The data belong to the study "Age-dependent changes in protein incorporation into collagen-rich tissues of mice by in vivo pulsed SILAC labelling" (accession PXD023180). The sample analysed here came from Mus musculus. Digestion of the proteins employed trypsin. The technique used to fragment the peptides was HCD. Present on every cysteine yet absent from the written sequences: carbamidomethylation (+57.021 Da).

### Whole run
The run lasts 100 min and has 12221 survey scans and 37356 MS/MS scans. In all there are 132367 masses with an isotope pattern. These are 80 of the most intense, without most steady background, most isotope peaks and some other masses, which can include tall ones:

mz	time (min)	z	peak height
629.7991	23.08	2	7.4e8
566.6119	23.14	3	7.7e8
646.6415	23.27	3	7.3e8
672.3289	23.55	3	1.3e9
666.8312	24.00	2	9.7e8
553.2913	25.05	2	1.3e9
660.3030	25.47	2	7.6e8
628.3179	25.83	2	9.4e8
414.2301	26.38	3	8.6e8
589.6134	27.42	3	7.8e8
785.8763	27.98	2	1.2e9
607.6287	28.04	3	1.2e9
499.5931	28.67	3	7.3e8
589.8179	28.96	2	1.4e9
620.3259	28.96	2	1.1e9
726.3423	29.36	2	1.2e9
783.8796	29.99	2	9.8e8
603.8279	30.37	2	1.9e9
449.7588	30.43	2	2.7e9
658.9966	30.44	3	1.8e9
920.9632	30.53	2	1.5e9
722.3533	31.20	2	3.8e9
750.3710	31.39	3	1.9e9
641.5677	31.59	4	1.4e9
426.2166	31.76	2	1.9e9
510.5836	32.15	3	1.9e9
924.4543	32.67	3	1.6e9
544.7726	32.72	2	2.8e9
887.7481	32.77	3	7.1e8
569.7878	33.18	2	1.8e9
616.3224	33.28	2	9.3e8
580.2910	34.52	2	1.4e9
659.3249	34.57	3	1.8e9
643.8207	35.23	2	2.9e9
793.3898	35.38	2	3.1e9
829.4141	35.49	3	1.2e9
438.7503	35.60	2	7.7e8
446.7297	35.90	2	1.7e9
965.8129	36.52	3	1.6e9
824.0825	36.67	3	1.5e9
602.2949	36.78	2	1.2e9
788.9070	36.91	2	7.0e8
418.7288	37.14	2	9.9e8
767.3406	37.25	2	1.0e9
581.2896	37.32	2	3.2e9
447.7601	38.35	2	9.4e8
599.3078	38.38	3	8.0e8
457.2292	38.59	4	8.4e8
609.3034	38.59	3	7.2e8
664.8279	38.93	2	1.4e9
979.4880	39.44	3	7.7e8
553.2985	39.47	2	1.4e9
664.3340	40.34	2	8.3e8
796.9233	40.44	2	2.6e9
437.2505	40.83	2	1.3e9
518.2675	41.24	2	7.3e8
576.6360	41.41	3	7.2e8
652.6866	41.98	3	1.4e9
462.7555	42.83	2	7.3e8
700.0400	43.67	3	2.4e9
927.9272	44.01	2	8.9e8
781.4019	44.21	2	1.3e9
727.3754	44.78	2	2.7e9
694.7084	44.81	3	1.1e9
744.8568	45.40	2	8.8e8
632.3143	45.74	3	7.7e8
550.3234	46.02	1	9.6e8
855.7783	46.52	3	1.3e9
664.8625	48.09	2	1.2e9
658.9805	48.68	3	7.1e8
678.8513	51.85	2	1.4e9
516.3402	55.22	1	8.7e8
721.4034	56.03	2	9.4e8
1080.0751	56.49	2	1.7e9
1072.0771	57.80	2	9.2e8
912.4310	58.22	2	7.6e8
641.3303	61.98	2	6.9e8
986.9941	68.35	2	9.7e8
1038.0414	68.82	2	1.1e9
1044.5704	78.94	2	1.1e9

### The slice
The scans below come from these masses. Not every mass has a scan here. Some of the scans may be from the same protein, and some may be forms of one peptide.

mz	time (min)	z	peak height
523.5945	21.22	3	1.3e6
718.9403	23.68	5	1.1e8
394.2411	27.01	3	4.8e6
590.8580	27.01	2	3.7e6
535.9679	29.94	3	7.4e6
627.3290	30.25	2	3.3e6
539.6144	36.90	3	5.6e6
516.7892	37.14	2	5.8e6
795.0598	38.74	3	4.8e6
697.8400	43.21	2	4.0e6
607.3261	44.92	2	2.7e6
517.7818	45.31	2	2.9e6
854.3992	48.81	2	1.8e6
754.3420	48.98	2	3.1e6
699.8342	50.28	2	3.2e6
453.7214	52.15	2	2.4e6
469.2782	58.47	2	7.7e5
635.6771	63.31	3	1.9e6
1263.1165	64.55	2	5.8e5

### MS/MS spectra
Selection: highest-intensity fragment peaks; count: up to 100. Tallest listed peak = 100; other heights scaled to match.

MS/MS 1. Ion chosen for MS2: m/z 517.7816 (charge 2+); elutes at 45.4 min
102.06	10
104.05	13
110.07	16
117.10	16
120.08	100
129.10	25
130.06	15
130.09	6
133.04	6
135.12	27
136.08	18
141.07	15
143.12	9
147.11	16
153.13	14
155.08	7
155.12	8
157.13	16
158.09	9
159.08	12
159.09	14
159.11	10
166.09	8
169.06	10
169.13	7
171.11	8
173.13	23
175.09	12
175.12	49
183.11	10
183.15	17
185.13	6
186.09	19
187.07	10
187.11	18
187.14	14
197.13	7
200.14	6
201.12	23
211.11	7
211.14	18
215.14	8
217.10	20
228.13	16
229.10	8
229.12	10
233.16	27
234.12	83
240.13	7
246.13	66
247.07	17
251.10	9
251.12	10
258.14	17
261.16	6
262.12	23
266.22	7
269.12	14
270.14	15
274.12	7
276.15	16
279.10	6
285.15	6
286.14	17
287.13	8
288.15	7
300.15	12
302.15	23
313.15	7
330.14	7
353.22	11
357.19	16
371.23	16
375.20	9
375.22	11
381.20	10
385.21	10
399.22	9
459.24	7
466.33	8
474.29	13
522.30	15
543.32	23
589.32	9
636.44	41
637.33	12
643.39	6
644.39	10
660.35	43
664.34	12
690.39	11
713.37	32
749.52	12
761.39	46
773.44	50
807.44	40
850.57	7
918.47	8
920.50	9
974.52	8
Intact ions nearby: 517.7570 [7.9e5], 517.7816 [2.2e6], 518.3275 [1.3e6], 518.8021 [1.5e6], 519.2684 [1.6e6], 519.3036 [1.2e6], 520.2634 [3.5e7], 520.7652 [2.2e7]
Peaks accounted for: imm E (102.06), imm F (120.08), y1-H2O+ (129.10), y1-NH3+ (130.09), y1+ (147.11), a2+ (234.12), y2-H2O+ (258.14), b2+ (262.12), y2+ (276.15), int(ADV) (286.14), int(IAD) (300.15), b3-H2O+ (357.19), b3+ (375.20), y3+ (375.22), int(ADVV) (385.21), int(IADV) (399.22), y4+ (474.29), y5+ (589.32), y6+ (660.35), y7+ (773.44), y8+ (920.50)
Candidate sequences: {"NFIADVVEK": "99%"}

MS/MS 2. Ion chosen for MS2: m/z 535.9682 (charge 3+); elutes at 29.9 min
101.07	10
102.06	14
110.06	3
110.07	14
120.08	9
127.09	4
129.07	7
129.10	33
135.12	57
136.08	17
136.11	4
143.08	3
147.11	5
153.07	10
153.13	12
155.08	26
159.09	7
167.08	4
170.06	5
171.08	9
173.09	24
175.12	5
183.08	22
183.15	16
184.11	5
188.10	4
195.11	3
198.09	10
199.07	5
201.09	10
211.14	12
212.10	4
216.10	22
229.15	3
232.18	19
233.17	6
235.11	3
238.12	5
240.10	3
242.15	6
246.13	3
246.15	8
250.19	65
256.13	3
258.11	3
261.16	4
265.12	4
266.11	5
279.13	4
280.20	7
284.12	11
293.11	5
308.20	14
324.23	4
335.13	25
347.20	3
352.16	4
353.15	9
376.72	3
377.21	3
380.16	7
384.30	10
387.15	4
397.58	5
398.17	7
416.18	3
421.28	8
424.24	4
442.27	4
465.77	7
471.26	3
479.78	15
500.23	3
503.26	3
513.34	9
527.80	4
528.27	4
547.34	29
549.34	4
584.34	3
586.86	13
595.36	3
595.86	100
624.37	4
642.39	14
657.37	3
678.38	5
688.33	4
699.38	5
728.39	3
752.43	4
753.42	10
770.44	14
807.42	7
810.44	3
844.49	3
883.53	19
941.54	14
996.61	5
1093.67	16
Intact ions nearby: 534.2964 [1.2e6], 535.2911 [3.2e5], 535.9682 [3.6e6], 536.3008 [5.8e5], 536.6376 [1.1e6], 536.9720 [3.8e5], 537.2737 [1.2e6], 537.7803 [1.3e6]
Peaks accounted for: imm Q (101.07), a1+ (102.06), y1-H2O+ (135.12), y1-NH3+ (136.11), y1+ (153.13), a2+ (173.09), b2-H2O+ (183.08), int(PI-CO) (183.15), int(NP-CO) (184.11), int(TN-CO) (188.10), int(PP) (195.11), int(TN-H2O) (198.09), b2+ (201.09), int(PI) (211.14), int(NP) (212.10), int(TN) (216.10), y2-H2O+ (232.18), int(QE-H2O) (240.10), int(IQ) (242.15), y2+ (250.19), int(QE) (258.11), b3-H2O+ (284.12), int(PPI) (308.20), int(PII) (324.23), y6-H2O++ (376.72), y6-NH3++ (377.21), y3+ (384.30), int(QEE) (387.15), b4-H2O+ (398.17), b4+ (416.18), int(PPII) (421.28), y7++ (442.27), int(IQEE) (500.23), y4+ (513.34), y9++ (547.34), int(PPIIQ) (549.34), y10-H2O++ (586.86), y10++ (595.86), y5-H2O+ (624.37), y5+ (642.39), int(PPIIQE) (678.38), y6-H2O+ (752.43), y6-NH3+ (753.42), y6+ (770.44), y7+ (883.53), y8+ (996.61), y9+ (1093.67)
Candidate sequences: {"EATNPPIIQEEK(+6)PK(+6)": "99%"}

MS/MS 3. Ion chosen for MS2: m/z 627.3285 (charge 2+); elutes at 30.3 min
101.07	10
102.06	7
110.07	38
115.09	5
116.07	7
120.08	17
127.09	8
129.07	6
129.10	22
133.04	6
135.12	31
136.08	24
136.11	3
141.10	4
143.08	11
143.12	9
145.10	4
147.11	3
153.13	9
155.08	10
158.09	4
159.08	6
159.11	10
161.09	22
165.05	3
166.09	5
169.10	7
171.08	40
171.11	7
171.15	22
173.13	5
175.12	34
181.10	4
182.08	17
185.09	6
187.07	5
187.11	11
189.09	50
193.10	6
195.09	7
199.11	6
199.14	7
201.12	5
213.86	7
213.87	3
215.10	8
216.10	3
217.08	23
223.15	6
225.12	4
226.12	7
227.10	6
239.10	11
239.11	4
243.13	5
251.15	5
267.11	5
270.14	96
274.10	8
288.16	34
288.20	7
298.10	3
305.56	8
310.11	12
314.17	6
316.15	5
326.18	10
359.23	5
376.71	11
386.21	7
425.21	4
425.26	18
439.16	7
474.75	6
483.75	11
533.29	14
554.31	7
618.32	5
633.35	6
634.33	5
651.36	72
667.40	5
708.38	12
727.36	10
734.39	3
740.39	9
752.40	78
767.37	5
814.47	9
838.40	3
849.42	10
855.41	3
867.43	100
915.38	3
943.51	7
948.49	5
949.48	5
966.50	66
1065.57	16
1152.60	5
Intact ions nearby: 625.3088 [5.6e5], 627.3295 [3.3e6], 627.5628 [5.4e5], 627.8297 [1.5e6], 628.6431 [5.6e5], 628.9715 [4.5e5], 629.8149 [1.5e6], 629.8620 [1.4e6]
Peaks accounted for: imm E (102.06), imm H (110.07), y1-NH3+ (158.09), int(SV-CO) (159.11), a2+ (161.09), int(SV-H2O) (169.10), b2-H2O+ (171.08), int(TP-CO) (171.11), int(VV-CO) (171.15), y1+ (175.12), int(TP-H2O) (181.10), int(SV) (187.11), b2+ (189.09), int(TP) (199.11), int(VV) (199.14), int(VD) (215.10), int(DT) (217.08), int(HL-CO) (223.15), int(PE) (227.10), int(EH-CO) (239.11), int(HL) (251.15), int(EH) (267.11), b3-H2O+ (270.14), b3+ (288.16), y2+ (288.20), int(VVD) (314.17), int(VDT) (316.15), y5++ (326.18), y6++ (376.71), y7-H2O++ (425.21), y3+ (425.26), y8-H2O++ (474.75), y8++ (483.75), y9++ (533.29), y4+ (554.31), y5-H2O+ (633.35), y5-NH3+ (634.33), y5+ (651.36), y6-H2O+ (734.39), y6+ (752.40), y7-H2O+ (849.42), y7+ (867.43), y8-H2O+ (948.49), y8-NH3+ (949.48), y8+ (966.50), y9+ (1065.57), y10+ (1152.60)
Candidate sequences: {"TSVVDTPEHLR": "99%"}

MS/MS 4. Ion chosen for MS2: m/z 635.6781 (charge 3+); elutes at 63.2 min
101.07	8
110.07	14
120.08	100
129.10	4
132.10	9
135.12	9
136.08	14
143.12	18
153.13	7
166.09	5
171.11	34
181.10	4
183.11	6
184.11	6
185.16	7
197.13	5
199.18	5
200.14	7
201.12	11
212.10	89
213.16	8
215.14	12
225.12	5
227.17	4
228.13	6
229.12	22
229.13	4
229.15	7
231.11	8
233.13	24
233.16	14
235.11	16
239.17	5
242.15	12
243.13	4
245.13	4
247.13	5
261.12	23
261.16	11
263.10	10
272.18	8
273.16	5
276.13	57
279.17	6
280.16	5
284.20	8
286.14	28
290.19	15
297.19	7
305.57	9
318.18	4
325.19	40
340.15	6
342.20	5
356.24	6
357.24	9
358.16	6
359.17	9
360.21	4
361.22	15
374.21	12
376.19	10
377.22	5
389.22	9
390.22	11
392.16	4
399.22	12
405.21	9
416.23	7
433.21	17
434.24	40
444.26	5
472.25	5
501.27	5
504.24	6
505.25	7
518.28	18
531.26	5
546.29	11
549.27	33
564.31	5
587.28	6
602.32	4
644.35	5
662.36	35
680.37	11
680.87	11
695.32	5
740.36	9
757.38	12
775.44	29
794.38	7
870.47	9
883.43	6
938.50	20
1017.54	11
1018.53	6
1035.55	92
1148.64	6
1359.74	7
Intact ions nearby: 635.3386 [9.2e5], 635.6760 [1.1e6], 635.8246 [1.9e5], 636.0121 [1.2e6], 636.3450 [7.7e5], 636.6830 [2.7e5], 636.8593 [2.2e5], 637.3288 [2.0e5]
Peaks accounted for: imm H (110.07), imm F (120.08), y1-H2O+ (135.12), imm Y (136.08), a2+ (143.12), y1+ (153.13), b2+ (171.11), int(PN-CO) (184.11), int(LI-CO) (199.18), int(NL-CO) (200.14), int(LD-CO) (201.12), int(PN) (212.10), int(LI) (227.17), int(NL) (228.13), int(LD) (229.12), int(PY-CO) (233.13), int(DF-CO) (235.11), int(FP) (245.13), int(PY) (261.12), int(DF) (263.10), y2-H2O+ (272.18), b3+ (284.20), int(GLD) (286.14), y2+ (290.19), int(PNL) (325.19), int(LID) (342.20), int(FPN) (359.17), int(LPY) (374.21), int(LDF) (376.19), y3+ (377.22), b4+ (399.22), y4-H2O+ (416.23), int(GLDF) (433.21), y4+ (434.24), int(FPNL) (472.25), y9++ (518.28), y5-H2O+ (531.26), b5+ (546.29), y5+ (549.27), int(PYLID) (602.32), y6-H2O+ (644.35), y6+ (662.36), y12++ (680.37), y12++ 13C (680.87), b7-NH3+ (740.36), y7+ (775.44), b8+ (870.47), y8+ (938.50), y9-H2O+ (1017.54), y9-NH3+ (1018.53), y9+ (1035.55), y10+ (1148.64), y12+ (1359.74)
Candidate sequences: {"LGLDFPNLPYLIDGSHK(+6)": "99%"}

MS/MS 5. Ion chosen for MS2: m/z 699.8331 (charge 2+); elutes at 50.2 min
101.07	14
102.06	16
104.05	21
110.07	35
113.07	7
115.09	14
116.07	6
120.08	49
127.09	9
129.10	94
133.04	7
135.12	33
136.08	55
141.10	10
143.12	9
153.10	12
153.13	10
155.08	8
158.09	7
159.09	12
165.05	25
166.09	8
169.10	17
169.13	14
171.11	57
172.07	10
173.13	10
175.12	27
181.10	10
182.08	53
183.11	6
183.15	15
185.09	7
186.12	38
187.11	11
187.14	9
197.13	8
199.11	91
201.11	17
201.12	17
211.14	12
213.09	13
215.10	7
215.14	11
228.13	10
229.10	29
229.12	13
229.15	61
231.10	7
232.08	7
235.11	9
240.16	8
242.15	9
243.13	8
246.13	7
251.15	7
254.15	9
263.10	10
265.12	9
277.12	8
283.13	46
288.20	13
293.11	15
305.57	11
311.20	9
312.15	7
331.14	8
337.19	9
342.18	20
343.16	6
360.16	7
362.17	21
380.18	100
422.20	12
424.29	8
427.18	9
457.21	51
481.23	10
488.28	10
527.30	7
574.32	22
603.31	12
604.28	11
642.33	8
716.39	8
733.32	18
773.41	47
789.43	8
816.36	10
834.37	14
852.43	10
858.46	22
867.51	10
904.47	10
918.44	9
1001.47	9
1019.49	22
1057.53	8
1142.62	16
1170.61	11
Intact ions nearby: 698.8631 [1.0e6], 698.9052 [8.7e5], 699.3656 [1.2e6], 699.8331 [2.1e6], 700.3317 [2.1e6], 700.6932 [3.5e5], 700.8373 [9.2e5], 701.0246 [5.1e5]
Peaks accounted for: imm E (102.06), imm M (104.05), imm F (120.08), imm Y (136.08), b2-NH3+ (169.10), y1+ (182.08), b2+ (186.12), y2-H2O+ (265.12), y2+ (283.13), int(PML) (342.18), int(MLD) (360.16), y3-H2O+ (362.17), y3+ (380.18), int(PMLD) (457.21), y4+ (481.23), b5+ (527.30), int(PMLDF) (604.28), b6+ (642.33), int(PMLDFE) (733.32), b8+ (918.44), b9-H2O+ (1001.47), b9+ (1019.49)
Candidate sequences: {"GKPMLDFETPTY": "99%"}

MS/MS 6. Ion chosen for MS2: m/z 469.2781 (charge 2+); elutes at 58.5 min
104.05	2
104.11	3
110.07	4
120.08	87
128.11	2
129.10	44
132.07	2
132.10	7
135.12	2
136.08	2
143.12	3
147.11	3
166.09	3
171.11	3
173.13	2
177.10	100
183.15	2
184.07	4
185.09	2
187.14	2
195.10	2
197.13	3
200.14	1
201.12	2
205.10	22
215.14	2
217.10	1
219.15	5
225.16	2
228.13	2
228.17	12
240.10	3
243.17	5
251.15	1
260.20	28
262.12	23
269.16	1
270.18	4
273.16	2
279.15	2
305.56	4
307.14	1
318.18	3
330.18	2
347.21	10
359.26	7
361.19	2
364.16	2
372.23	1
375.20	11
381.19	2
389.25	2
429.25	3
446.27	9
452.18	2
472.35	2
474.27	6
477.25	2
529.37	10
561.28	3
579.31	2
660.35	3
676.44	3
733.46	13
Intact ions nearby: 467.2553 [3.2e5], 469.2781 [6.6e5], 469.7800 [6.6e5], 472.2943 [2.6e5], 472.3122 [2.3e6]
Peaks accounted for: imm F (120.08), y1+ (132.10), int(GL-CO) (143.12), int(GL) (171.11), a2+ (177.10), b2+ (205.10), int(VK) (228.17), y2-NH3+ (243.17), y2+ (260.20), b3+ (262.12), int(GLV) (270.18), int(FGL) (318.18), y3+ (359.26), int(GFGL) (375.20), y4+ (472.35), y5+ (529.37), b6-H2O+ (561.28), b7-H2O+ (660.35), y6+ (676.44), y7+ (733.46)
Candidate sequences: {"GFGFGLVKL": "99%"}

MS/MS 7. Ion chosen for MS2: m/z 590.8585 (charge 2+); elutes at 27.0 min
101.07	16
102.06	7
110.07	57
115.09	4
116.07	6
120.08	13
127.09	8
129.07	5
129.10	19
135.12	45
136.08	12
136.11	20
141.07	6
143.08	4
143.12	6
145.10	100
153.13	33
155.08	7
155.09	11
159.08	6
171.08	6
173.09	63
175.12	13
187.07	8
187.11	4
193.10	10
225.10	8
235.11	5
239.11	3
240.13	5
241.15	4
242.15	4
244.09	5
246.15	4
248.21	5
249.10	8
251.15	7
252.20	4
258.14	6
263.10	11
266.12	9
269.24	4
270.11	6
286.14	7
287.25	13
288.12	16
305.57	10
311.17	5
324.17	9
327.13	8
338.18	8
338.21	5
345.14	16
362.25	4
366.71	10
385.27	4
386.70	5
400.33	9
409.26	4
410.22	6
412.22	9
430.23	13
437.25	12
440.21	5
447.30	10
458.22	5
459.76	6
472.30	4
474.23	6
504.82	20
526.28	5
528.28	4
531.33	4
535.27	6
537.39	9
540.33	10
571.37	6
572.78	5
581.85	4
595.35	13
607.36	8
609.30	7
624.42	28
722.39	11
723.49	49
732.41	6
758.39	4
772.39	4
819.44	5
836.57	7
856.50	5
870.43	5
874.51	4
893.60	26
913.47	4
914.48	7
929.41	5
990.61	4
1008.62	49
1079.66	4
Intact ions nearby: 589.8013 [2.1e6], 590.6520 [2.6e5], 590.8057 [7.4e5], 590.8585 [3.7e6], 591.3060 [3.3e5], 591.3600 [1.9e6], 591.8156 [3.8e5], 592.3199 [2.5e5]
Peaks accounted for: imm H (110.07), y1-H2O+ (135.12), y1-NH3+ (136.11), a2+ (145.10), y1+ (153.13), b2-H2O+ (155.08), int(AD-CO) (159.08), b2+ (173.09), int(AD) (187.07), int(VS) (187.11), int(SH) (225.10), int(ADG) (244.09), int(LK(+6)) (248.21), int(HL) (251.15), y2-H2O+ (269.24), b3-H2O+ (270.11), int(DGI) (286.14), y2+ (287.25), b3+ (288.12), int(VSH) (324.17), b4-H2O+ (327.13), int(SHL) (338.18), b4+ (345.14), y6++ (362.25), int(HLK(+6)) (385.27), y3+ (400.33), a5+ (430.23), int(IVSH) (437.25), b5-H2O+ (440.21), y8++ (447.30), b5+ (458.22), int(SHLK(+6)) (472.30), y9++ (504.82), y10-H2O++ (531.33), y4+ (537.39), y10++ (540.33), prec-H2O++ (581.85), y5+ (624.42), y6+ (723.49), y7+ (836.57), y8+ (893.60), y9-H2O+ (990.61), y9+ (1008.62), y10+ (1079.66)
Candidate sequences: {"TADGIVSHLK(+6)K(+6)": "99%"}

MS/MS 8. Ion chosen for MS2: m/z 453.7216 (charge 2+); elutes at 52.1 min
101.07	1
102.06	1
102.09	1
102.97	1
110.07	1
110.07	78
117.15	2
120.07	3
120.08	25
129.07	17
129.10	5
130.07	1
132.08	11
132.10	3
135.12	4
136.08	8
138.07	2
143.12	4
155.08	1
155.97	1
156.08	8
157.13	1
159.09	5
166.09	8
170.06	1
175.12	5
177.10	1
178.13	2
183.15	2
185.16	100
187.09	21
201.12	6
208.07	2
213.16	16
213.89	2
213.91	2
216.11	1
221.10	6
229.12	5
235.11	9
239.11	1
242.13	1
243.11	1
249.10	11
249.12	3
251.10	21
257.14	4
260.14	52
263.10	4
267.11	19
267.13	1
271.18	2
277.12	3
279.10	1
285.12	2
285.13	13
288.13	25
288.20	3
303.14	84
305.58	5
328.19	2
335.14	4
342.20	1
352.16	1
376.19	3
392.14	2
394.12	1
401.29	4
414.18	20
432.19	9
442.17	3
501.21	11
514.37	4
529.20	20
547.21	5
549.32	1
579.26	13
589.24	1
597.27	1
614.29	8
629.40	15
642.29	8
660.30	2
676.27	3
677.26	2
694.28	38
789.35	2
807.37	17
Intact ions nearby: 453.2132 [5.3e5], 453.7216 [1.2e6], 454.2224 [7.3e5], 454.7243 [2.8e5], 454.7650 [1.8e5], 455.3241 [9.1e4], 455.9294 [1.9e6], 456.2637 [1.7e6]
Peaks accounted for: imm E (102.06), imm H (110.07), imm F (120.08), y1+ (166.09), a2+ (185.16), int(LD-CO) (201.12), b2+ (213.16), int(LD) (229.12), int(DF-CO) (235.11), int(EH-CO) (239.11), int(EH-H2O) (249.10), int(FE-CO) (249.12), int(DF) (263.10), int(EH) (267.11), int(FE) (277.12), y2-H2O+ (285.13), y2+ (303.14), b3+ (328.19), int(LDF) (376.19), int(DFE) (392.14), y3-H2O+ (414.18), y3+ (432.19), int(DFEH) (529.20), y4+ (579.26), y5-H2O+ (676.27), y5+ (694.28), y6-H2O+ (789.35), y6+ (807.37)
Candidate sequences: {"VLDFEHF": "99%"}

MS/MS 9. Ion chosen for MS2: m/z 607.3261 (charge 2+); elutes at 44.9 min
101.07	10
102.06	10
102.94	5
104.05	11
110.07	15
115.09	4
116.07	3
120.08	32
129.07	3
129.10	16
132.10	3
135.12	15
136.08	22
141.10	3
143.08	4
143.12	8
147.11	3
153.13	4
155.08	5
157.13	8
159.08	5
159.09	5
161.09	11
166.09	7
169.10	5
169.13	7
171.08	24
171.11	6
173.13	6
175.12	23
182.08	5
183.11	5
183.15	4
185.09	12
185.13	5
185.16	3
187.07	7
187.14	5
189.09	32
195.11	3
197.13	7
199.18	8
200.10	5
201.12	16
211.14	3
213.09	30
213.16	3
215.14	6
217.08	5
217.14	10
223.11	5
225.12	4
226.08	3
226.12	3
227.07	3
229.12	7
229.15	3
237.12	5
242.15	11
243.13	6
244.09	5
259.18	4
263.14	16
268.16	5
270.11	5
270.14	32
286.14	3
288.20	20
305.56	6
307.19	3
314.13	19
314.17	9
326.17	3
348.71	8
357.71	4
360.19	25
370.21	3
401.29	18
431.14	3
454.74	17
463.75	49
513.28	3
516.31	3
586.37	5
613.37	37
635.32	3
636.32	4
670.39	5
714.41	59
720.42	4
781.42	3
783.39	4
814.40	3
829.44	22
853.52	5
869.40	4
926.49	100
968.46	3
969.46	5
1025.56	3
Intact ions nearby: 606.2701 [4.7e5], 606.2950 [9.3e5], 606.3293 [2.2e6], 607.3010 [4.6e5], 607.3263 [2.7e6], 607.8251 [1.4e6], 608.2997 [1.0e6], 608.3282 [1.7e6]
Peaks accounted for: a2+ (161.09), int(VP-CO) (169.13), b2-H2O+ (171.08), y1+ (175.12), int(PD-CO) (185.09), b2+ (189.09), int(VP) (197.13), int(DL-CO) (201.12), int(PD) (213.09), int(DT) (217.08), int(DL) (229.12), b3-H2O+ (270.14), y2+ (288.20), y5++ (307.19), int(PDT) (314.13), int(PDL) (326.17), y6-H2O++ (348.71), y6++ (357.71), y3+ (401.29), y8-H2O++ (454.74), y8++ (463.75), y9++ (513.28), y4+ (516.31), y5+ (613.37), y6+ (714.41), y7+ (829.44), y8+ (926.49), y9+ (1025.56)
Candidate sequences: {"TSVPDTPDLLR": "99%"}

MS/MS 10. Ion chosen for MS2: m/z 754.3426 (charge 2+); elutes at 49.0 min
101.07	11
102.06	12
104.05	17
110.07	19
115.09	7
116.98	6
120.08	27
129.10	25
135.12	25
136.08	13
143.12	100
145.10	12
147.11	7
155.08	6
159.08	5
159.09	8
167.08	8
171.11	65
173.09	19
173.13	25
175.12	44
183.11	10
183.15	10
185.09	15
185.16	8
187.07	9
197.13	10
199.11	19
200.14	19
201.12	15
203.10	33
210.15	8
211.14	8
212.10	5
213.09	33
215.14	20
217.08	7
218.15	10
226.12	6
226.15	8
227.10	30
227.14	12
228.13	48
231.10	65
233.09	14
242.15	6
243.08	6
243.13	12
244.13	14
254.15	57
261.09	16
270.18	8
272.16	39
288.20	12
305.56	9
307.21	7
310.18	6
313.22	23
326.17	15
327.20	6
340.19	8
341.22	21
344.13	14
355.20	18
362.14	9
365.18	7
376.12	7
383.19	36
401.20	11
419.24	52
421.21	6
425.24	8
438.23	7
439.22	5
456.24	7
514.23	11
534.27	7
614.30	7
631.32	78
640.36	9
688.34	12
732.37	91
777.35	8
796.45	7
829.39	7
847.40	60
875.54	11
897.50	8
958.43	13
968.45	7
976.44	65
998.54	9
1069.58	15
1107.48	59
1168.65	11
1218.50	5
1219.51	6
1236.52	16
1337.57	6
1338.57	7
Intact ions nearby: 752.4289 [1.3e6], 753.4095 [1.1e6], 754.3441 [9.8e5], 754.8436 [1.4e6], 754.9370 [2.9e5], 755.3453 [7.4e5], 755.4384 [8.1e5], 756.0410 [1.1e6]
Peaks accounted for: imm E (102.06), imm M (104.05), a2+ (143.12), b2+ (171.11), y1+ (175.12), int(PD-CO) (185.09), int(LT-H2O) (197.13), int(TP) (199.11), int(TE-CO) (203.10), int(PD) (213.09), int(LT) (215.14), int(DT) (217.08), int(TE) (231.10), int(EM-CO) (233.09), int(EM-H2O) (243.08), b3-H2O+ (254.15), int(EM) (261.09), b3+ (272.16), y2+ (288.20), int(PDM) (344.13), int(TEM) (362.14), int(MED) (376.12), b4-H2O+ (383.19), b4+ (401.20), y3+ (419.24), b5-H2O+ (514.23), y4+ (534.27), y5-NH3+ (614.30), y5+ (631.32), y6+ (732.37), y7-H2O+ (829.39), y7+ (847.40), y8-H2O+ (958.43), y8+ (976.44), y9+ (1107.48), y10-H2O+ (1218.50), y10-H2O+ 13C (1219.51), y10+ (1236.52), y11+ (1337.57), y11+ 13C (1338.57)
Candidate sequences: {"GLTEMEDTPDMLR": "99%"}

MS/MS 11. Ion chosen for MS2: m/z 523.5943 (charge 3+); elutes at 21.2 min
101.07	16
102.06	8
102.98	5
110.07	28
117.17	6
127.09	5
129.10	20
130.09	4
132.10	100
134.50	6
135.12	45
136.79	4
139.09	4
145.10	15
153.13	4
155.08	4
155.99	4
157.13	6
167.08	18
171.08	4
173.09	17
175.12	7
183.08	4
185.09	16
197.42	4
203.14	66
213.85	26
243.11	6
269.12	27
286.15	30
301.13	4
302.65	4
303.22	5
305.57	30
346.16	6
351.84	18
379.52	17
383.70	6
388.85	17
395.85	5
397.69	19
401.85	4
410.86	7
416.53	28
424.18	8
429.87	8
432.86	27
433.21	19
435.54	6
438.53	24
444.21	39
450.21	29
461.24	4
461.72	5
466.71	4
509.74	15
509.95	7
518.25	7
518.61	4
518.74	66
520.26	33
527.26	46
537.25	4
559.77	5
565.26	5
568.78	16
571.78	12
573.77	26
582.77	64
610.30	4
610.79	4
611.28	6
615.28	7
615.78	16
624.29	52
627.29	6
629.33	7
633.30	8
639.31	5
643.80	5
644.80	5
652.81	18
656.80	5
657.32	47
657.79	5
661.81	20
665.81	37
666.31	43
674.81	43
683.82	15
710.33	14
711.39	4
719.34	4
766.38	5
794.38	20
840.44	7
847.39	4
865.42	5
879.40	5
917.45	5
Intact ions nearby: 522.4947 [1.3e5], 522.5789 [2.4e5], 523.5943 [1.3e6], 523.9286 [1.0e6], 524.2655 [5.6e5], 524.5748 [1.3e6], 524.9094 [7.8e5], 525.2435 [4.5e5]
Peaks accounted for: imm Q (101.07), a1+ (102.06), imm H (110.07), y1+ (132.10), int(TA-CO) (145.10), int(TA-H2O) (155.08), int(TA) (173.09), y2+ (203.14), int(NQ) (243.11), b2-NH3+ (269.12), b2+ (286.15), int(HHA) (346.16), b6++ (397.69), b7++ (433.21), b8++ (461.72), b9-H2O++ (509.74), b9++ (518.74), b4+ (520.26), b10-H2O++ (573.77), b10++ (582.77), b11-H2O++ (624.29), y6-H2O+ (629.33), b11++ (633.30), b5-H2O+ (639.31), b5+ (657.32), b12-H2O++ (674.81), b12++ (683.82), b13-H2O++ (710.33), b13++ (719.34), a6+ (766.38), b6+ (794.38), b7+ (865.42)
Candidate sequences: {"ERPHHHAGNQTTAL": "99%"}

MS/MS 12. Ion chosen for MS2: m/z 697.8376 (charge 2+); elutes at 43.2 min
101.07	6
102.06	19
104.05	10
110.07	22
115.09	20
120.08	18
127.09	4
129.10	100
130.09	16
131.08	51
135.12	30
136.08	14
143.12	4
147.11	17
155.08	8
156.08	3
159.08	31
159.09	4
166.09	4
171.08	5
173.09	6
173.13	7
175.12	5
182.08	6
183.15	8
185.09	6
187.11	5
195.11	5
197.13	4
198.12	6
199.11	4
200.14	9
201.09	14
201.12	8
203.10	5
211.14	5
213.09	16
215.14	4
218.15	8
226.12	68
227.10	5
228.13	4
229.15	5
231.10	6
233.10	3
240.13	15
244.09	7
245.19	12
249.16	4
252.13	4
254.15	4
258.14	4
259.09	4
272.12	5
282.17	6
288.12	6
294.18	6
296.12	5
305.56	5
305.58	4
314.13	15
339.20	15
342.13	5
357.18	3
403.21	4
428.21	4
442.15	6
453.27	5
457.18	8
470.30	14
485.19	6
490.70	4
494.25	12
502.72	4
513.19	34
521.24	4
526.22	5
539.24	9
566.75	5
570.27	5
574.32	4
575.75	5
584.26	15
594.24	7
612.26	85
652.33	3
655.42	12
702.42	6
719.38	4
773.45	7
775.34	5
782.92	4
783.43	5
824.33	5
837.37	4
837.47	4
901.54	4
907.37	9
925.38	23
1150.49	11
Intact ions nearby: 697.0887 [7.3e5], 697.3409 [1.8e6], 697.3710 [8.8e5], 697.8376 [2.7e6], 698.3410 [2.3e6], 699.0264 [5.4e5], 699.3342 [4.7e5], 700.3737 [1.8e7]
Peaks accounted for: imm Q (101.07), imm H (110.07), y2+ (245.19), int(PDT-H2O) (296.12), int(PDT) (314.13), int(PQI) (339.20), b4+ (442.15), y4-NH3+ (453.27), y4+ (470.30), a5+ (485.19), b10-H2O++ (502.72), b5+ (513.19), int(PDTPQ) (539.24), b11-H2O++ (566.75), b11++ (575.75), a6+ (584.26), b6-H2O+ (594.24), b6+ (612.26), int(PDTPQI) (652.33), y7+ (783.43), b8+ (824.33), b9-H2O+ (907.37), b9+ (925.38), b11+ (1150.49)
Candidate sequences: {"GSCHAVPDTPQIL": "99%"}

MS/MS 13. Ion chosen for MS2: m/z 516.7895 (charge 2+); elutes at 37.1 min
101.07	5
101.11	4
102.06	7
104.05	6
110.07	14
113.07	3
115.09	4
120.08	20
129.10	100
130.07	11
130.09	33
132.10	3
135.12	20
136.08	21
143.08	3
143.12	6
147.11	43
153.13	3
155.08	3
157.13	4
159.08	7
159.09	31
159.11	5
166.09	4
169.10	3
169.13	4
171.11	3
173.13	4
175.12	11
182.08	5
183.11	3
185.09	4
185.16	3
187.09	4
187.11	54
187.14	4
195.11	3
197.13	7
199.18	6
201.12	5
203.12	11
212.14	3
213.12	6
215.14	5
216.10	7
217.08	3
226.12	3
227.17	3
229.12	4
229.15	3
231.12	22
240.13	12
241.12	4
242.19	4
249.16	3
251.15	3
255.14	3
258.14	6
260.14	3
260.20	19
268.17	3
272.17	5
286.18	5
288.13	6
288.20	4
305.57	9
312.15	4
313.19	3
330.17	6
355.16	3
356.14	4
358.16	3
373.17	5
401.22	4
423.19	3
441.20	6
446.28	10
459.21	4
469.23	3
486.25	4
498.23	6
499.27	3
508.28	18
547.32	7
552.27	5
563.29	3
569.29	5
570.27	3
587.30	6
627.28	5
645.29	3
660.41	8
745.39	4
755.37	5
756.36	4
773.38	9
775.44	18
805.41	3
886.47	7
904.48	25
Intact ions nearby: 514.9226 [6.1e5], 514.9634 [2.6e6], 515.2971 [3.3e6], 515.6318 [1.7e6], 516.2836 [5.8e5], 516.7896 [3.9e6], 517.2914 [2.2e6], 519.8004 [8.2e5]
Peaks accounted for: a1+ (101.11), imm E (102.06), y1-H2O+ (129.10), y1-NH3+ (130.09), y1+ (147.11), imm W (159.09), b2-H2O+ (240.13), b2-NH3+ (241.12), y2-H2O+ (242.19), b2+ (258.14), y2+ (260.20), int(DLT-H2O) (312.15), int(DLT) (330.17), b3-H2O+ (355.16), b3-NH3+ (356.14), int(EDL) (358.16), b3+ (373.17), int(LTW) (401.22), y3+ (446.28), int(EDLT) (459.21), b4-NH3+ (469.23), b4+ (486.25), prec-NH3++ (508.28), y4+ (547.32), b5-H2O+ (569.29), b5-NH3+ (570.27), b5+ (587.30), y5+ (660.41), a6+ (745.39), b6-H2O+ (755.37), b6-NH3+ (756.36), b6+ (773.38), y6+ (775.44), b7+ (886.47), y7+ (904.48)
Candidate sequences: {"KEDLTWLK": "99%"}

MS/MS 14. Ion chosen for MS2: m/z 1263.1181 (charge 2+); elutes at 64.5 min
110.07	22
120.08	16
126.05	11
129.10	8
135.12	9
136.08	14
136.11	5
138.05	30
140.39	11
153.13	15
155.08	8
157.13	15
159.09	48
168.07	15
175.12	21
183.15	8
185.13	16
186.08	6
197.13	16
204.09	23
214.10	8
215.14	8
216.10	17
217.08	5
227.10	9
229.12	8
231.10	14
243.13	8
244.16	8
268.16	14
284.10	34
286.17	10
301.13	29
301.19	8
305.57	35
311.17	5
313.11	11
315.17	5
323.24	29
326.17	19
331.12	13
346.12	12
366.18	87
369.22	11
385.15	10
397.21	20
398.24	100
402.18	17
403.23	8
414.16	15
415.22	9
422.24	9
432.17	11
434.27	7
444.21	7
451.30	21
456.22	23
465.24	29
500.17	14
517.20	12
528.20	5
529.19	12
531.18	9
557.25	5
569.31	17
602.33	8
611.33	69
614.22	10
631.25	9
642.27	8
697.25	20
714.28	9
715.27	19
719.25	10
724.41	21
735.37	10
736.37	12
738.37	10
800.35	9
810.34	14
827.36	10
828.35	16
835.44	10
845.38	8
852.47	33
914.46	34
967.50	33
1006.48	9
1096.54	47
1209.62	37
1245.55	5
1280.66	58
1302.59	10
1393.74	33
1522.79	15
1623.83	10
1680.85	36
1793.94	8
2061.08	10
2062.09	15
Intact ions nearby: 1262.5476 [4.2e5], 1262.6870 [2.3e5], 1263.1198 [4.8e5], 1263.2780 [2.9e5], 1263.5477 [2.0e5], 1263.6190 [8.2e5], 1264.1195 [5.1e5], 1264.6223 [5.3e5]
Peaks accounted for: y1-H2O+ (135.12), y1-NH3+ (136.11), y1+ (153.13), int(IA-CO) (157.13), imm W (159.09), int(IA) (185.13), int(TL-H2O) (197.13), int(TL) (215.14), int(NT) (216.10), int(TD) (217.08), int(TE) (231.10), int(EI) (243.13), b2-NH3+ (284.10), b2+ (301.13), int(NTD-H2O) (313.11), y3+ (323.24), int(NTD) (331.12), int(CQG) (346.12), b3-NH3+ (385.15), b3+ (402.18), int(TEIA) (415.22), int(TDNT) (432.17), y4-NH3+ (434.27), int(DNTL) (444.21), y4+ (451.30), b4-NH3+ (500.17), b4+ (517.20), y5+ (611.33), b5-NH3+ (614.22), b5+ (631.25), b6-H2O+ (714.28), b6-NH3+ (715.27), y6+ (724.41), b7-H2O+ (827.36), b7-NH3+ (828.35), y7-NH3+ (835.44), b7+ (845.38), y7+ (852.47), y8+ (967.50), y9+ (1096.54), y10+ (1209.62), y11+ (1280.66), y12+ (1393.74), y13+ (1522.79), y14+ (1623.83), y15+ (1680.85), y16+ (1793.94)
Candidate sequences: {"WNTDNTLGTEIAIEDQICQGLK(+6)": "99%"}

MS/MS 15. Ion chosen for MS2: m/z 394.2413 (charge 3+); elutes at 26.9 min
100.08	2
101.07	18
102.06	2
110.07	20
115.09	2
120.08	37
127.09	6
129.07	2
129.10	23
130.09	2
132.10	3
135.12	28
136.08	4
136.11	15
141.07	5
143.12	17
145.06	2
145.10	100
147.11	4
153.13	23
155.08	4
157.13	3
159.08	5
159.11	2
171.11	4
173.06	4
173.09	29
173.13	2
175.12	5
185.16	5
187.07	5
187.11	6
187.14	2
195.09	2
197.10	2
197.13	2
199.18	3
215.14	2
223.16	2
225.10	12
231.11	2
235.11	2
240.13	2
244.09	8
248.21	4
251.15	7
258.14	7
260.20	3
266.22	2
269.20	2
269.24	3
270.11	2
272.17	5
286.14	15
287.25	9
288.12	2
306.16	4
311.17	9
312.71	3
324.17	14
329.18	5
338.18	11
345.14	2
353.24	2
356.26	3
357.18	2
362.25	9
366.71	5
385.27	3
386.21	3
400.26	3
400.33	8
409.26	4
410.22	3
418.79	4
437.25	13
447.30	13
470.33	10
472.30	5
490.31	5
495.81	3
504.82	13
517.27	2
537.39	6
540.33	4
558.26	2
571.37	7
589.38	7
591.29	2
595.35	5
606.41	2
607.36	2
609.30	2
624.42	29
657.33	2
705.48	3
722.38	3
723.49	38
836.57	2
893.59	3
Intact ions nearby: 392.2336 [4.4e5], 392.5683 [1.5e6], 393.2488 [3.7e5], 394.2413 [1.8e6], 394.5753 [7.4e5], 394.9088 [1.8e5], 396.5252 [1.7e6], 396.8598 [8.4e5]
The same neutral mass as scan 7, in a different charge state and at about the same time. Recurring here: that scan's y5+, y6+, y6++, y7+, y8+, y8++, y9++ and y10++.
Peaks accounted for: imm H (110.07), y1-H2O+ (135.12), y1-NH3+ (136.11), int(GI-CO) (143.12), int(DG-CO) (145.06), a2+ (145.10), y1+ (153.13), b2-H2O+ (155.08), int(AD-CO) (159.08), int(VS-CO) (159.11), int(GI) (171.11), int(DG) (173.06), b2+ (173.09), int(AD) (187.07), int(VS) (187.11), int(SH-CO) (197.10), int(HL-CO) (223.16), int(SH) (225.10), int(ADG) (244.09), int(LK(+6)) (248.21), int(HL) (251.15), y4++ (269.20), y2-H2O+ (269.24), b3-H2O+ (270.11), int(DGI) (286.14), y2+ (287.25), b3+ (288.12), int(VSH-H2O) (306.16), y5++ (312.71), int(VSH) (324.17), int(SHL) (338.18), b4+ (345.14), y6-H2O++ (353.24), int(ADGI) (357.18), y6++ (362.25), int(HLK(+6)) (385.27), y3+ (400.33), y7++ (418.79), int(IVSH) (437.25), y8++ (447.30), int(SHLK(+6)) (472.30), y9-H2O++ (495.81), y9++ (504.82), y4+ (537.39), y10++ (540.33), y5-H2O+ (606.41), y5+ (624.42), y6-H2O+ (705.48), y6+ (723.49), y7+ (836.57), y8+ (893.59)
Candidate sequences: {"TADGIVSHLK(+6)K(+6)": "99%"}

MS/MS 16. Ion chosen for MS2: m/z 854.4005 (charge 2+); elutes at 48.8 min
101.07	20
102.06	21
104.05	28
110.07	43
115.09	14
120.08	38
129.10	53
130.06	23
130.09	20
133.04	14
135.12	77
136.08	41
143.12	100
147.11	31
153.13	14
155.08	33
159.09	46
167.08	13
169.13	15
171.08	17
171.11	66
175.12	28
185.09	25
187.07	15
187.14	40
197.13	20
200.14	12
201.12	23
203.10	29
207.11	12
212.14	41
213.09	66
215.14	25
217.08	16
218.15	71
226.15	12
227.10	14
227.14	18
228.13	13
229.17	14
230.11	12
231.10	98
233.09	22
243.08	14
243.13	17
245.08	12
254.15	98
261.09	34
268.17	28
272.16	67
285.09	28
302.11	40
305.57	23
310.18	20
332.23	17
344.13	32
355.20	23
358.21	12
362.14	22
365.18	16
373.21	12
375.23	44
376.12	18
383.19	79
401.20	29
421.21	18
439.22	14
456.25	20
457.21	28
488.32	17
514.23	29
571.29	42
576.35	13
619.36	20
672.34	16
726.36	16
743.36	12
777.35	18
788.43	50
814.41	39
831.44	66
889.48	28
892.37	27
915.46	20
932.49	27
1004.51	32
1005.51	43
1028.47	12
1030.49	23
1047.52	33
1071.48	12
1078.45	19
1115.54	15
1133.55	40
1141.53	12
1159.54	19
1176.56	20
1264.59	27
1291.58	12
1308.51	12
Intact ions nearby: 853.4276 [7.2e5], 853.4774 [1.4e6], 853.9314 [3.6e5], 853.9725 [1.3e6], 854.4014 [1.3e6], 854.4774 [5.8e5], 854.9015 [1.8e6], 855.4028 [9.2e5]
Relative to scan 10, this peptide measures about 200.12 Da heavier. The peaks in common include that scan's b2+, b3+ and b4+. Shifted by that mass: scan 10's y1+ to 375.23 (y3+ here), y2+ to 488.32 (y4+ here), y3+ to 619.36 (y5+ here), y5+ to 831.44 (y7+ here), y6+ to 932.49 (y8+ here).
Peaks accounted for: imm E (102.06), imm M (104.05), y1-H2O+ (129.10), y1-NH3+ (130.09), a2+ (143.12), y1+ (147.11), b2+ (171.11), y2-H2O+ (200.14), y2-NH3+ (201.12), y2+ (218.15), b3-H2O+ (254.15), b3+ (272.16), int(PDM) (344.13), y3-NH3+ (358.21), int(TEM) (362.14), a4+ (373.21), y3+ (375.23), int(MED) (376.12), b4-H2O+ (383.19), b4+ (401.20), int(PDML) (457.21), y4+ (488.32), b5-H2O+ (514.23), y5+ (619.36), y7-NH3+ (814.41), y7+ (831.44), y8-NH3+ (915.46), y8+ (932.49), y9-NH3+ (1030.49), y9+ (1047.52), y10-NH3+ (1159.54), y10+ (1176.56)
Candidate sequences: {"GLTEMEDTPDMLR(cit)AK": "90%"}

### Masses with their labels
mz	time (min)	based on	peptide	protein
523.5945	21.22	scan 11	ERPHHHAGNQTTAL	Neb
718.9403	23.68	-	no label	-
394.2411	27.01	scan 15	TADGIVSHLK(+6)K(+6)	Pdia3
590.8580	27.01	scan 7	TADGIVSHLK(+6)K(+6)	Pdia3
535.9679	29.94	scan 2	EATNPPIIQEEK(+6)PK(+6)	Pdia3
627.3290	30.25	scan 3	TSVVDTPEHLR	Neb
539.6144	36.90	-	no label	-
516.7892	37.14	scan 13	KEDLTWLK	Neb
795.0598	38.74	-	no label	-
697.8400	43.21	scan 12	GSCHAVPDTPQIL	Neb
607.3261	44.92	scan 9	TSVPDTPDLLR	Neb
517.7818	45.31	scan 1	NFIADVVEK	Htra1 (or a close relative)
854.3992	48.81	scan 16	GLTEMEDTPDMLR(cit)AK	Neb
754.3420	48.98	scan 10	GLTEMEDTPDMLR	Neb
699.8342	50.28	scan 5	GKPMLDFETPTY	Neb
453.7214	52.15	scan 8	VLDFEHF	Myl6
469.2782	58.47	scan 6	GFGFGLVKL	Vdac2
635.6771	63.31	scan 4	LGLDFPNLPYLIDGSHK(+6)	Gstm1 (or a close relative)
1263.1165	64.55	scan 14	WNTDNTLGTEIAIEDQICQGLK(+6)	Vdac2

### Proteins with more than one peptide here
- Scans 2, 7 and 15: 2 peptides of Protein disulfide-isomerase A3 (Pdia3, P27773). These scans cover residues 120-130 and 483-496 of its 505 residues.
- Scans 3, 5, 9, 10, 11, 12, 13 and 16: 8 peptides of Nebulin (Neb, A0A571BF58). These scans cover residues 5897-5907, 5927-5940, 6061-6068, 6212-6222, 6385-6397, 6670-6681 and 6745-6759 of its 7523 residues.
- Scans 6 and 14: 2 peptides of Non-selective voltage-gated ion channel VDAC2 (Vdac2, Q60930). These scans cover residues 33-41 and 87-108 of its 295 residues.